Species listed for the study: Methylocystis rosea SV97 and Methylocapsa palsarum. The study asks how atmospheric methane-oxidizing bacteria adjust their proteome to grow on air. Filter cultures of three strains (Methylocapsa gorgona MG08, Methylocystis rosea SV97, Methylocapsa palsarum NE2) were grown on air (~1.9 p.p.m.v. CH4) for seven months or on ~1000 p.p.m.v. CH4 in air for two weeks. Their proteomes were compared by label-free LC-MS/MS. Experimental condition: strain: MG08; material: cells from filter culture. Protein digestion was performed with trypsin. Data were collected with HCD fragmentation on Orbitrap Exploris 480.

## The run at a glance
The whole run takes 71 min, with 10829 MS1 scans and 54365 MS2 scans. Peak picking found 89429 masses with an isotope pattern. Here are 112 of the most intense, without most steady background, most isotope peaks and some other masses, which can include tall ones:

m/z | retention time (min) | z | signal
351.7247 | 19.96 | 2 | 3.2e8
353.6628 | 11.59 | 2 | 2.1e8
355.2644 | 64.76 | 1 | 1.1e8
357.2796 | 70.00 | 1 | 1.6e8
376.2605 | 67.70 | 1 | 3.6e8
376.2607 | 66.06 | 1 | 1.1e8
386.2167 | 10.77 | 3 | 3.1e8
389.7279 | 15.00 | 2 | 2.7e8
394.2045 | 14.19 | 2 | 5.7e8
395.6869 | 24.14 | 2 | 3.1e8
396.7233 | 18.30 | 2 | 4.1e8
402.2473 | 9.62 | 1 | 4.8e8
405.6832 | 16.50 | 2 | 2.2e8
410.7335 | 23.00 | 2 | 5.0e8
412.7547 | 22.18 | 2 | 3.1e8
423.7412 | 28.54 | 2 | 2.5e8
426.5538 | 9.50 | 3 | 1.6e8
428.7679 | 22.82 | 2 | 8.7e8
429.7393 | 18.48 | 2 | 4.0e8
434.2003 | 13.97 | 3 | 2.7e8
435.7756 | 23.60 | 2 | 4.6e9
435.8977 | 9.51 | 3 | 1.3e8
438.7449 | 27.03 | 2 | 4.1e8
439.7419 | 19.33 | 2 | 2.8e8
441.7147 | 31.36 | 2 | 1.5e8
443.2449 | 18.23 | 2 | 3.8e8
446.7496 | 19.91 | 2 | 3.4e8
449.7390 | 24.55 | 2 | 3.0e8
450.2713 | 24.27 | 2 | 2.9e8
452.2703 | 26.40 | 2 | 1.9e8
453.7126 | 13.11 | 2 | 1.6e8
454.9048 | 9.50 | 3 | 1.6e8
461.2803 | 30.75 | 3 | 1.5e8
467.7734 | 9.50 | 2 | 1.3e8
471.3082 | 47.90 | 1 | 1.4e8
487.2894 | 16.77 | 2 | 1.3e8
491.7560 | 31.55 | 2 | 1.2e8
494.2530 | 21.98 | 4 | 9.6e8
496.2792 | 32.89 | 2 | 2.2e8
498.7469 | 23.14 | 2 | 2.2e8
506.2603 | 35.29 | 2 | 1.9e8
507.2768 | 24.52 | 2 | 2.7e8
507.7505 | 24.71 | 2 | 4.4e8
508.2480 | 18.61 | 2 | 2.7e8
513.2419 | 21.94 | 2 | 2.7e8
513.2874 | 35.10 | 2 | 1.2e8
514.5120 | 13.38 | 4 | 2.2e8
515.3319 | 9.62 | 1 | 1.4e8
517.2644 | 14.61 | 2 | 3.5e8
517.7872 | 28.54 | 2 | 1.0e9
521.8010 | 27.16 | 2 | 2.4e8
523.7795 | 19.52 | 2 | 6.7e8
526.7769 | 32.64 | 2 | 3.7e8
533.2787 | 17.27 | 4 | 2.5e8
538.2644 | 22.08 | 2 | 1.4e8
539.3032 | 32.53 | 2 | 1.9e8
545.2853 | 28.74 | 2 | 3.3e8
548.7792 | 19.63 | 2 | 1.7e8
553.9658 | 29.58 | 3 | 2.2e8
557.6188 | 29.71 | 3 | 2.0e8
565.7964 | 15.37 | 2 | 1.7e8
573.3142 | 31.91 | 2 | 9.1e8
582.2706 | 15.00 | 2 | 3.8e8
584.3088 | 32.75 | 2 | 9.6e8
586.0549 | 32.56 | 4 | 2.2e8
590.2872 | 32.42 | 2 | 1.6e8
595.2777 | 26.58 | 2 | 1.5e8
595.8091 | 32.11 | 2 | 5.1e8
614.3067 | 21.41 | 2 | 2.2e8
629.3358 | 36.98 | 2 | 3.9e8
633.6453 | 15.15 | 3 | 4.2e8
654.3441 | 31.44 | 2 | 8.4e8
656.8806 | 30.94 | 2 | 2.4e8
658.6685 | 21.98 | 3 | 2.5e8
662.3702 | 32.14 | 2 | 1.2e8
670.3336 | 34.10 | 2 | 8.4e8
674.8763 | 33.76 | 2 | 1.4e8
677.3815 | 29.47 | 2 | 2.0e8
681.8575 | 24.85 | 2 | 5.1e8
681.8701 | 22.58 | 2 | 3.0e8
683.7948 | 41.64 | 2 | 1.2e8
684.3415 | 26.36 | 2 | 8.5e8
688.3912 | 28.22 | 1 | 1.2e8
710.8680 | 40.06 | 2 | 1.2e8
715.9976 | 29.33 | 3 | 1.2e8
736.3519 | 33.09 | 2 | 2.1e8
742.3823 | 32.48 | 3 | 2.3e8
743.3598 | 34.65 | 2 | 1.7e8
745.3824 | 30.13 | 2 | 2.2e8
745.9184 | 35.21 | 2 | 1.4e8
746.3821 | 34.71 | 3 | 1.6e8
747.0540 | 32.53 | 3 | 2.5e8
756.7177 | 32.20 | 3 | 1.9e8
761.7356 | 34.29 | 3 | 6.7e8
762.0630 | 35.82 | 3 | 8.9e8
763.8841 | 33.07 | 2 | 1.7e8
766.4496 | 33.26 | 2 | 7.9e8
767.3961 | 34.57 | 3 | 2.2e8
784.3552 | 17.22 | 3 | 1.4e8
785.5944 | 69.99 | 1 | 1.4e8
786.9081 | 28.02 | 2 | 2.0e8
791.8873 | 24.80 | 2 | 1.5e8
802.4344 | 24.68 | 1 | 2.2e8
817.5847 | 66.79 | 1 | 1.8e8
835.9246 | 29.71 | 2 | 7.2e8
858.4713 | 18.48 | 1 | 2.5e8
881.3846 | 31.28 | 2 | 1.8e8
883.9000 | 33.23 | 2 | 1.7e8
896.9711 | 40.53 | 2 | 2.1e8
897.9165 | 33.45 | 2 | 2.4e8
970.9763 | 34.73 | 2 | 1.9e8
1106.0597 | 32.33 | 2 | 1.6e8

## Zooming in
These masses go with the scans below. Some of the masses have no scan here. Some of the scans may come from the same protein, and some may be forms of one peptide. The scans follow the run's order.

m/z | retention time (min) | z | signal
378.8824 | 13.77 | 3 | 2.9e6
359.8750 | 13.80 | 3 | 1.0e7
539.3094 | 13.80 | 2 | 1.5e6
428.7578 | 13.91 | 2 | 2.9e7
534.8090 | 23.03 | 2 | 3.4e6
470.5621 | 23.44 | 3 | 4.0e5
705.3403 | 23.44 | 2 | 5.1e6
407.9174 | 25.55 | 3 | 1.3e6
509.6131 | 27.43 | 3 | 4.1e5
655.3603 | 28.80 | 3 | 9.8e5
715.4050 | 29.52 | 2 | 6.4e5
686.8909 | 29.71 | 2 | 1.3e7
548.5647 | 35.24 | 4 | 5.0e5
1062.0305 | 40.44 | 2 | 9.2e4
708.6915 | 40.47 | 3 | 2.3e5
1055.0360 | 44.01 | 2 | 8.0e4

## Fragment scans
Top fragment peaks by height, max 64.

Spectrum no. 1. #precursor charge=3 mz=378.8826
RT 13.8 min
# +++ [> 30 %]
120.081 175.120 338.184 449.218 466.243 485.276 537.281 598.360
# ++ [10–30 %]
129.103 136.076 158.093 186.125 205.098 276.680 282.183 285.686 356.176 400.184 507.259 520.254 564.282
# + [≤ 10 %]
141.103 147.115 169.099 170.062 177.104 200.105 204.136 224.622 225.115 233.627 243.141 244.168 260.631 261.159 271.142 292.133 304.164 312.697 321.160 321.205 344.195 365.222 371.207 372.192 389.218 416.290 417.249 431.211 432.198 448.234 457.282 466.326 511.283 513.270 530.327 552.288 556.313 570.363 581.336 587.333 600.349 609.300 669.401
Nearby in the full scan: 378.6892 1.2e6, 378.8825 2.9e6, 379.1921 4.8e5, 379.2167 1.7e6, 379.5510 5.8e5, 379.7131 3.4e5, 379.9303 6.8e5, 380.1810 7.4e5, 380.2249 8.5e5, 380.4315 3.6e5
Assignments:
y1+ +R	175.120
y2+ +Y	338.184
y3+ +Q	466.243
y3++	233.627
y4+ +A	537.281
y8++	511.283
b4+	485.276
b4++	243.141
b5+ +L	598.360
b6+ +A	669.401
y1-NH3+	158.093
y2-NH3+	321.160
y3-H2O+	448.234
y3-NH3+	449.218
y3-NH3++	225.115
y4-NH3+	520.254
y4-NH3++	260.631
b2-NH3+	282.183
b2-H2O++	141.103
b5-NH3+	581.336
a4+	457.282
a5+	570.363
int AQ	200.105
int QY	292.133
int K[+57.0215]GE	372.192
imm Y	136.076
Candidate peptides:
- IK[+57.0215]GELAQYR (possible, 55%)
- IKGE[+57.0215]LAQYR (unlikely, 20%)
Protein: ATP synthase subunit alpha (atpA, A0A1I4AJJ0), if the peptide is right

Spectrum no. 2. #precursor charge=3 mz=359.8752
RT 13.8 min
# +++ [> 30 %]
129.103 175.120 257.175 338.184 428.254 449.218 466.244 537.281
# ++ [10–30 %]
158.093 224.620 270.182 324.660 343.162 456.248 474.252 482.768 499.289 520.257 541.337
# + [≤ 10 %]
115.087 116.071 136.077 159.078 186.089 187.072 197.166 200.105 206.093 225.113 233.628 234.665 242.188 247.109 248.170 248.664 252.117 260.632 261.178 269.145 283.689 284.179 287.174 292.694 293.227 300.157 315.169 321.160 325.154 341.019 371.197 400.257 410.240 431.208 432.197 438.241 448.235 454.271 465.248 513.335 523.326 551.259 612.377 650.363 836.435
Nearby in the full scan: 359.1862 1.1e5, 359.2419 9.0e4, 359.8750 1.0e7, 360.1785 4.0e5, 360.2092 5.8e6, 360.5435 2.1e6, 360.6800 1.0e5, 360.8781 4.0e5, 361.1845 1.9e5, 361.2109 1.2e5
Assignments:
y1+ +R	175.120
y2+ +Y	338.184
y3+ +Q	466.244
y3++	233.628
y4+ +A	537.281
y4++	269.145
y5+ +L	650.363
y7+ +GE	836.435
y8++ +K	482.768
b2+ +IK	242.188
b4+ +GE	428.254
b5+ +L	541.337
b6+ +A	612.377
y1-NH3+	158.093
y2-NH3+	321.160
y3-H2O+	448.235
y3-NH3+	449.218
y3-NH3++	225.113
y4-NH3+	520.257
y4-NH3++	260.632
y8-NH3++	474.252
b4-H2O+	410.240
b5-H2O+	523.326
a4+	400.257
int GE-CO	159.078
int GE	187.072
int AQ	200.105
int GEL	300.157
int KGE	315.169
int GELA	371.197
imm Y	136.077
Candidate peptides:
- IKGELAQYR (confident, 99%)
Protein: ATP synthase subunit alpha (atpA, A0A1I4AJJ0)

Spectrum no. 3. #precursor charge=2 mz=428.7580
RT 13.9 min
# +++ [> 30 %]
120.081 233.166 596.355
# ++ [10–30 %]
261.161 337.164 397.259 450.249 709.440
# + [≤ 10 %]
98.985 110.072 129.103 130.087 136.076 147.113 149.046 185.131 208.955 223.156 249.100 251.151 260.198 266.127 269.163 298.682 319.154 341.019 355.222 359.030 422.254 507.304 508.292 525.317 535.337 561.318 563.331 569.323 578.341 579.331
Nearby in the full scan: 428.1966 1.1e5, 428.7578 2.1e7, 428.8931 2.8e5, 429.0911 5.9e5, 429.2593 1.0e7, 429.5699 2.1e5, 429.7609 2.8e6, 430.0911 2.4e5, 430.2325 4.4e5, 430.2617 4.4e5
Assignments:
y1+ +K	147.113
y2+ +L	260.198
y3+ +H	397.259
y4+ +Q	525.317
y5+ +A	596.355
y5++	298.682
y6+ +L	709.440
y6++	355.222
b2+ +FL	261.161
y1-H2O+	129.103
y1-NH3+	130.087
y4-H2O+	507.304
y4-NH3+	508.292
y5-NH3+	579.331
a2+	233.166
int LA	185.131
int HL-CO	223.156
int HL	251.151
int QH	266.127
int AQH	337.164
int LAQH	450.249
imm H	110.072
imm F	120.081
Candidate peptides:
- FLAQHLK (confident, 99%)
Protein: SWIB/MDM2 domain-containing protein (SAMN05444581_107106, A0A1I3Z7E2)

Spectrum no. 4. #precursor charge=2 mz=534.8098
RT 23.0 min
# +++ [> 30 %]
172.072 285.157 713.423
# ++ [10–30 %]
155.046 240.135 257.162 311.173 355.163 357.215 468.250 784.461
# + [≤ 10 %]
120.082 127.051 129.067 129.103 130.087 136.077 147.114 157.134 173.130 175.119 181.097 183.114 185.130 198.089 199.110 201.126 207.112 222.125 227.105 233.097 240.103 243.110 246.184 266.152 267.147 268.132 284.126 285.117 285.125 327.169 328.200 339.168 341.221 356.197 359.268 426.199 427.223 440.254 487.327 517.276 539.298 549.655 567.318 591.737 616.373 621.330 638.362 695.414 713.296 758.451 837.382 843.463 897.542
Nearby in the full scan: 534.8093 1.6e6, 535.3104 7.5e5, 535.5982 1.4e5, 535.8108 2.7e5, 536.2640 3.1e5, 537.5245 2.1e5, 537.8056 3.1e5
Assignments:
y1+ +K	147.114
y2+ +V	246.184
y3+ +I	359.268
y5+ +GA	487.327
y6+ +E	616.373
y7+ +P	713.423
y7++	357.215
y8+ +A	784.461
y9+ +L	897.542
b2+ +GN	172.072
b3+ +L	285.157
b4+ +A	356.197
y1-H2O+	129.103
y1-NH3+	130.087
y7-H2O+	695.414
b2-NH3+	155.046
b3-H2O+	267.147
b3-NH3+	268.132
b4-NH3+	339.168
a3+	257.162
a4+	328.200
int GA	129.067
int LA-CO	157.134
int LA	185.130
int PE-CO	199.110
int PE	227.105
int PEG	284.126
int GAIV	341.221
int APEG	355.163
int PEGAI	468.250
int PEGAIV	567.318
Candidate peptides:
- GNLAPEGAIVK (confident, 99%)
Protein: Dihydroxy-acid dehydratase (ilvD, A0A3G8MA90, Methylocystis rosea)

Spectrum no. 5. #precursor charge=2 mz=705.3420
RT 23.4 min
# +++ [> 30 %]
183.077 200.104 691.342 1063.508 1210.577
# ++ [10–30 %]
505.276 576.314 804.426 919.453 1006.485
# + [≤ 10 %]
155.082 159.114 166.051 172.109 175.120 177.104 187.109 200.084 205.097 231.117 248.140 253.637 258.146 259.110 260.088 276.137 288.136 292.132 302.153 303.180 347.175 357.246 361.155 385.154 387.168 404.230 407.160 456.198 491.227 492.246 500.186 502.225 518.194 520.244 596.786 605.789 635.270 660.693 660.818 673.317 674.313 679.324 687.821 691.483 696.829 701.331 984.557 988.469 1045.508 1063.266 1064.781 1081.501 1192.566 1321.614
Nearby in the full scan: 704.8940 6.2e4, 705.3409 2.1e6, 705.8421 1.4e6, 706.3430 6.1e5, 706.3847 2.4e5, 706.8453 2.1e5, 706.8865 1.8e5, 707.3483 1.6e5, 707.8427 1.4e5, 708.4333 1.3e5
Assignments:
y1+ +R	175.120
y2+ +Q	303.180
y3+ +T	404.230
y4+ +T	505.276
y5+ +A	576.314
y6+ +D	691.342
y7+ +L	804.426
y8+ +D	919.453
y9+ +S	1006.485
y10+ +G	1063.508
y11+ +F	1210.577
y11++	605.789
b2+ +AQ	200.104
b3+ +F	347.175
b5+ +GS	491.227
y6-NH3+	674.313
y9-H2O+	988.469
y11-H2O+	1192.566
y11-H2O++	596.786
y12-NH3+	1321.614
y12-H2O++	660.818
b2-NH3+	183.077
b4-NH3+	387.168
b7-H2O+	701.331
a2+	172.109
precursor-NH3++	696.829
int FG-CO	177.104
int FG	205.097
int QF-CO	248.140
int GSD	260.088
int QF	276.137
int FGS	292.132
int FGSD	407.160
Candidate peptides:
- AQFGSDLDATTQR (confident, 99%)
Protein: ATP synthase subunit alpha (atpA, A0A1I4AJJ0)

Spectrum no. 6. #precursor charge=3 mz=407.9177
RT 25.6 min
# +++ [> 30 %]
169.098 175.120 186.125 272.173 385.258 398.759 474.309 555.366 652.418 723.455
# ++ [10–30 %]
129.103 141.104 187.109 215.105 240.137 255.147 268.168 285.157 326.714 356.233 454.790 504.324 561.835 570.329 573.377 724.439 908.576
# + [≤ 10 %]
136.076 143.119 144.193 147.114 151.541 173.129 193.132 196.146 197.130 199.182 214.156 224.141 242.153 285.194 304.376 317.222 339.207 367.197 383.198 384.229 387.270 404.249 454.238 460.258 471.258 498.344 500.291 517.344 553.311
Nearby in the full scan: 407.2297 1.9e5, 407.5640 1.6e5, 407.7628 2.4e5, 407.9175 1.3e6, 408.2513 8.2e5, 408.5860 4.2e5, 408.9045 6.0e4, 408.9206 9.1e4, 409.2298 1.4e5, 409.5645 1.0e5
Assignments:
y1+ +R	175.120
y2+ +P	272.173
y3+ +I	385.258
y3++	193.132
y4+ +I	498.344
y5+ +G	555.366
y6+ +P	652.418
y6++	326.714
y7+ +A	723.455
y8+ +K[+57.0215]	908.576
y8++	454.790
y9++ +V	504.324
y10++ +D	561.835
b2+ +VD	215.105
b5+ +VK[+57.0215]A	570.329
y2-NH3+	255.147
a2+	187.109
int AP-CO	141.104
int AP	169.098
int PGI	268.168
int VK[+57.0215]	285.194
int APGI	339.207
int VK[+57.0215]A	356.233
int DVK[+57.0215]A	471.258
Candidate peptides:
- VDVK[+57.0215]APGIIPR (probable, 90%)
Protein: ATP synthase subunit alpha (atpA, A0A1I4AJJ0)

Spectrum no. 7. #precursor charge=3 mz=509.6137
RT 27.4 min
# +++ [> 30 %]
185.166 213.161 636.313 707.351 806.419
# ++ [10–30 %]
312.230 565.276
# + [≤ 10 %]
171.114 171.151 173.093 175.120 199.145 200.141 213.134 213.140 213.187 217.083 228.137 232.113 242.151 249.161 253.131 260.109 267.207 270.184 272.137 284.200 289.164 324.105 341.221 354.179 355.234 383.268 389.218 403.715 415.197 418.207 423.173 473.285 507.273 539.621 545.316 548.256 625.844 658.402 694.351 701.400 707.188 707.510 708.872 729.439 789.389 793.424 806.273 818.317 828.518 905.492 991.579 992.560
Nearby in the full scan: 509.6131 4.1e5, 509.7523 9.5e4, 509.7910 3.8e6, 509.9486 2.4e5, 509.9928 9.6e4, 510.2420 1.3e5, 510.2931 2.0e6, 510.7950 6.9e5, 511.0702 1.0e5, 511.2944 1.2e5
Assignments:
y1+ +R	175.120
y4+ +GQK[+57.0215]	545.316
y5+ +I	658.402
y6+ +A	729.439
y7+ +V	828.518
y8+ +Y	991.579
y10++ +C[+57.0215]V	625.844
a2+	249.161
Candidate peptides:
- LYC[+57.0215]VYVAIGQK[+57.0215]R (possible, 40%)
Protein: ATP synthase subunit alpha (atpA, A0A1I4AJJ0), if the peptide is right

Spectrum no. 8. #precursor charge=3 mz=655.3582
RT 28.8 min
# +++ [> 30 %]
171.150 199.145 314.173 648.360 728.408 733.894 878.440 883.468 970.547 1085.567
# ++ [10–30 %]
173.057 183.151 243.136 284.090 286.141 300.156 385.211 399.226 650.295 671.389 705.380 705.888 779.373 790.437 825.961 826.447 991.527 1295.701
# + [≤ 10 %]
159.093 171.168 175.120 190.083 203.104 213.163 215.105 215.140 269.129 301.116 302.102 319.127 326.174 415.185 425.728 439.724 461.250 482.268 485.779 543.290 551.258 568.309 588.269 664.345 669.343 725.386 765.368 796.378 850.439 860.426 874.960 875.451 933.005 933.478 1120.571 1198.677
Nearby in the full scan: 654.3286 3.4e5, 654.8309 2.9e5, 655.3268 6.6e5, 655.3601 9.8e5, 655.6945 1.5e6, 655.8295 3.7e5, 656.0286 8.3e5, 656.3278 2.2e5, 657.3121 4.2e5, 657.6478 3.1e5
Assignments:
y1+ +R	175.120
y4+ +NAT	461.250
y6+ +PI	671.389
y7+ +G	728.408
y9+ +GK[+57.0215]	970.547
y9++	485.779
y10+ +D	1085.567
y10++	543.290
y11+ +I	1198.677
y12+ +P	1295.701
y12++	648.360
y13++ +N	705.380
y14++ +G	733.894
y15++ +L	790.437
y16++ +A	825.961
y17++ +D	883.468
y18++ +V	933.005
b2+ +VV	199.145
b3+ +D	314.173
b4+ +A	385.211
y14-NH3++	725.386
y17-NH3++	874.960
a2+	171.150
int DG	173.057
int VD	215.105
int VDA	286.141
int DAL	300.156
int PID	326.174
int VDAL	399.226
int PIDGK[+57.0215]	568.309
Candidate peptides:
- VVDALGNPIDGK[+57.0215]GPINATR (likely, 75%)
Protein: ATP synthase subunit alpha (atpA, A0A1I4AJJ0), if the peptide is right

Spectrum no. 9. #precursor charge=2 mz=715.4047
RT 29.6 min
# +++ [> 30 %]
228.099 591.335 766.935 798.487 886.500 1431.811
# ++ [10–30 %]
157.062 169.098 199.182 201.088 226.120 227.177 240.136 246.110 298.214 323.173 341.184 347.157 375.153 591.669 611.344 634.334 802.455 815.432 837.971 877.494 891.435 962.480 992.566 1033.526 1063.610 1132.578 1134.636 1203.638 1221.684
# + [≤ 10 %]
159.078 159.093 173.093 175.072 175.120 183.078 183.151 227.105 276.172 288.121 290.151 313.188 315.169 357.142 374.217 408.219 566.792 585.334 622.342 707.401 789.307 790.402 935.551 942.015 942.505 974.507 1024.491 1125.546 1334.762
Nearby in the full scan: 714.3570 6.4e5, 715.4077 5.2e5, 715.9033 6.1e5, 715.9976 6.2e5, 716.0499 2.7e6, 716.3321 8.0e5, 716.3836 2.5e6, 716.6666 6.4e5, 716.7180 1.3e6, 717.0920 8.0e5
Assignments:
y7+	790.402
y8+ +T	891.435
y9+ +A	962.480
y10+ +A	1033.526
y11+ +V	1132.578
y11++	566.792
y12+ +A	1203.638
b2+ +LI	227.177
b3+ +A	298.214
b9+	798.487
a2+	199.182
Candidate peptides:
- LIAVAATGTDVVD[+57.0215]K (unlikely, 35%)
- LIAVAATGTD[+57.0215]VVDK (unlikely, 30%)
Protein: Glycerate dehydrogenase (SAMN05444581_10175, A0A1I3VVR1), if the peptide is right

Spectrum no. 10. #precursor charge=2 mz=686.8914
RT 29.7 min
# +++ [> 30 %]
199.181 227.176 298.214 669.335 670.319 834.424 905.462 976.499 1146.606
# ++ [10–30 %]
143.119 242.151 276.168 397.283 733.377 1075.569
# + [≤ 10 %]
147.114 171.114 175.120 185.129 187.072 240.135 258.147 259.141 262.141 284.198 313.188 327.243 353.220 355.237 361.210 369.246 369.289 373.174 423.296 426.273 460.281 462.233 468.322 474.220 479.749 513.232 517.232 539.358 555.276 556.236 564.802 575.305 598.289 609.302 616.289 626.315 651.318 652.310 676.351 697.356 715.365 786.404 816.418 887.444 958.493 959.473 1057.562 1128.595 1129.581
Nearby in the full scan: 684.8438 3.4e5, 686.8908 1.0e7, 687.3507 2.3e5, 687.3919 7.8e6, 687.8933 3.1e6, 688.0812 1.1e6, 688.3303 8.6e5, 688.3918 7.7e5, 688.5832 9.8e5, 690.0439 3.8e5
Assignments:
y1+ +K	147.114
y2+ +D	262.141
y3+ +V	361.210
y4+ +V	460.281
y5+ +D	575.305
y6+ +T	676.351
y7+ +G	733.377
y8+ +T	834.424
y9+ +A	905.462
y10+ +A	976.499
y11+ +V	1075.569
y12+ +A	1146.606
b2+ +LI	227.176
b3+ +A	298.214
b4+ +V	397.283
b5+ +A	468.322
b6+ +A	539.358
y7-H2O+	715.365
y8-H2O+	816.418
y9-H2O+	887.444
y10-H2O+	958.493
y10-NH3+	959.473
y10-H2O++	479.749
y11-H2O+	1057.562
y12-H2O+	1128.595
y12-NH3+	1129.581
y12-H2O++	564.802
a2+	199.181
a4+	369.289
int AV-CO	143.119
int AV	171.114
int IA	185.129
int AVA	242.151
int IAV	284.198
int AVAA	313.188
int IAVA	355.237
int GTDV	373.174
Candidate peptides:
- LIAVAATGTDVVDK (confident, 99%)
Protein: Glycerate dehydrogenase (SAMN05444581_10175, A0A1I3VVR1)

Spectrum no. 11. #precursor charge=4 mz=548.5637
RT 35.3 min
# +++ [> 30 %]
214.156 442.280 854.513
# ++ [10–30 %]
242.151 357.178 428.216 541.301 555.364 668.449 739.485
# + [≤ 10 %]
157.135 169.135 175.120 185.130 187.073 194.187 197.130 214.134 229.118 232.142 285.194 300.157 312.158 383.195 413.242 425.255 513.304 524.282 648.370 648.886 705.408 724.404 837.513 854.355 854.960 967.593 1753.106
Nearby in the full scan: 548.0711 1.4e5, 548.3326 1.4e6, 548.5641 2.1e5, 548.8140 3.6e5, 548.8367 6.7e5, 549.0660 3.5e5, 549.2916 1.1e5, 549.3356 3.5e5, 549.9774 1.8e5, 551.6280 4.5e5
Assignments:
y1+ +R	175.120
y2+ +G	232.142
y4+ +PI	442.280
y5+ +I	555.364
y6+ +L	668.449
y7+ +A	739.485
y8+ +D	854.513
y9+ +I	967.593
y4-NH3+	425.255
int AI-CO	157.135
int AI	185.130
int DA	187.073
int ID	229.118
int AID	300.157
int IDAL	413.242
Candidate peptides:
- SVHEPMATGLKAIDALIPIGR as its M+2 isotope (probable, 90%)
Protein: ATP synthase subunit alpha (atpA, A0A1I4AJJ0)

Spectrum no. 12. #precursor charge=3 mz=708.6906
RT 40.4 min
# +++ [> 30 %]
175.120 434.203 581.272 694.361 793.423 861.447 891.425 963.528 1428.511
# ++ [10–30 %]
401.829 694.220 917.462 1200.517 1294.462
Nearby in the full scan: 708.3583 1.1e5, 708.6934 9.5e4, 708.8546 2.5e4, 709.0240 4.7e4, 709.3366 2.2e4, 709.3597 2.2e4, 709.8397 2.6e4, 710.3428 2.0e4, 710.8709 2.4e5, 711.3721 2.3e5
Assignments:
y1+ +R	175.120
y4+ +GSD	434.203
y5+ +F	581.272
y6+ +I	694.361
y7+ +V	793.423
y9+ +GI	963.528
b12-NH3+	1200.517
Candidate peptides:
- GM[+15.9949]ALNLESDNVGIVIFGSDR as its M+1 isotope (probable, 90%)
Protein: ATP synthase subunit alpha (atpA, A0A1I4AJJ0)

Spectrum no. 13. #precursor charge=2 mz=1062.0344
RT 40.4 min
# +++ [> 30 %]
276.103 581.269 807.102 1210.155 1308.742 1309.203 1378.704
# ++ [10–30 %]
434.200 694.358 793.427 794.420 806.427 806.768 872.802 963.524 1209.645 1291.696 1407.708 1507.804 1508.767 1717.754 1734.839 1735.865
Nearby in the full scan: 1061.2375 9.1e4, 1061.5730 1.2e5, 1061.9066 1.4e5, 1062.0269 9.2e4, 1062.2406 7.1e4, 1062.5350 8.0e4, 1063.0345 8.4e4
Assignments:
y4+	434.200
y5+ +F	581.269
y6+ +I	694.358
y7+ +V	793.427
y9+ +GI	963.524
y13+	1378.704
y16+ +NLE	1734.839
b3+ +GM[+15.9949]A	276.103
Candidate peptides:
- GM[+15.9949]ALNLESDNVGIVIFGSDR (probable, 90%)
Protein: ATP synthase subunit alpha (atpA, A0A1I4AJJ0)

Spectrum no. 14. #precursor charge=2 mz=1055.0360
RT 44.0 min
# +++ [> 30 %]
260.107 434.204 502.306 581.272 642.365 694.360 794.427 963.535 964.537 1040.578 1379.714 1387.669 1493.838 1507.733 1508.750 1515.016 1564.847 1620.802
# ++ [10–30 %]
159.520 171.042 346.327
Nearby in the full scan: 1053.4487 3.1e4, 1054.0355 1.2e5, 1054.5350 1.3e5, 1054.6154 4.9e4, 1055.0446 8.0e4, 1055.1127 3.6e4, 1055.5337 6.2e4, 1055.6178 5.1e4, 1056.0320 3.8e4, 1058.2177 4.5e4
Assignments:
y4+	434.204
y5+ +F	581.272
y6+ +I	694.360
y9+ +GIV	963.535
y14+	1507.733
y15+ +L	1620.802
b3+ +GMA	260.107
b15-H2O+	1508.750
y9+ isotope	964.537
Candidate peptides:
- GMALNLESDNVGIVIFGSDR as its M+2 isotope (probable, 90%)
Protein: ATP synthase subunit alpha (atpA, A0A1I4AJJ0)

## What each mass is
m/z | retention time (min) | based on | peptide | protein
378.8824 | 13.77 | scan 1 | IK[+57.0215]GELAQYR (uncertain) | atpA, if the peptide is right
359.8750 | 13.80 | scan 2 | IKGELAQYR | atpA
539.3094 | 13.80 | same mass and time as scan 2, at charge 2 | IKGELAQYR | atpA
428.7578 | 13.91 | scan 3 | FLAQHLK | SWIB/MDM2 domain-containing protein (A0A1I3Z7E2)
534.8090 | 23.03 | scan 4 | GNLAPEGAIVK | ilvD
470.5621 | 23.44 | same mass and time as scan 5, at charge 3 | AQFGSDLDATTQR | atpA
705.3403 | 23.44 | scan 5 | AQFGSDLDATTQR | atpA
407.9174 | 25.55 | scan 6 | VDVK[+57.0215]APGIIPR | atpA
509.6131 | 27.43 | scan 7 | LYC[+57.0215]VYVAIGQK[+57.0215]R (only a guess) | atpA, if the peptide is right
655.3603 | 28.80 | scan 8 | VVDALGNPIDGK[+57.0215]GPINATR (uncertain) | atpA, if the peptide is right
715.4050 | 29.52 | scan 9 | LIAVAATGTDVVD[+57.0215]K (only a guess) | Glycerate dehydrogenase (A0A1I3VVR1), if the peptide is right
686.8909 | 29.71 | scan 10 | LIAVAATGTDVVDK | Glycerate dehydrogenase (A0A1I3VVR1)
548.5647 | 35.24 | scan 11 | SVHEPMATGLKAIDALIPIGR as its M+2 isotope | atpA
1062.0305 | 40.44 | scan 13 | GM[+15.9949]ALNLESDNVGIVIFGSDR | atpA
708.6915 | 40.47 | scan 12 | GM[+15.9949]ALNLESDNVGIVIFGSDR as its M+1 isotope | atpA
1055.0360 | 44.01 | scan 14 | GMALNLESDNVGIVIFGSDR as its M+2 isotope | atpA

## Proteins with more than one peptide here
- Scans 2, 5, 6, 11, 12, 13 and 14: 5 peptides of ATP synthase subunit alpha (atpA, A0A1I4AJJ0). These scans cover residues 61-80, 129-139, 141-161, 390-398 and 404-416 of its 509 residues. Scans 1, 7 and 8 may belong here too.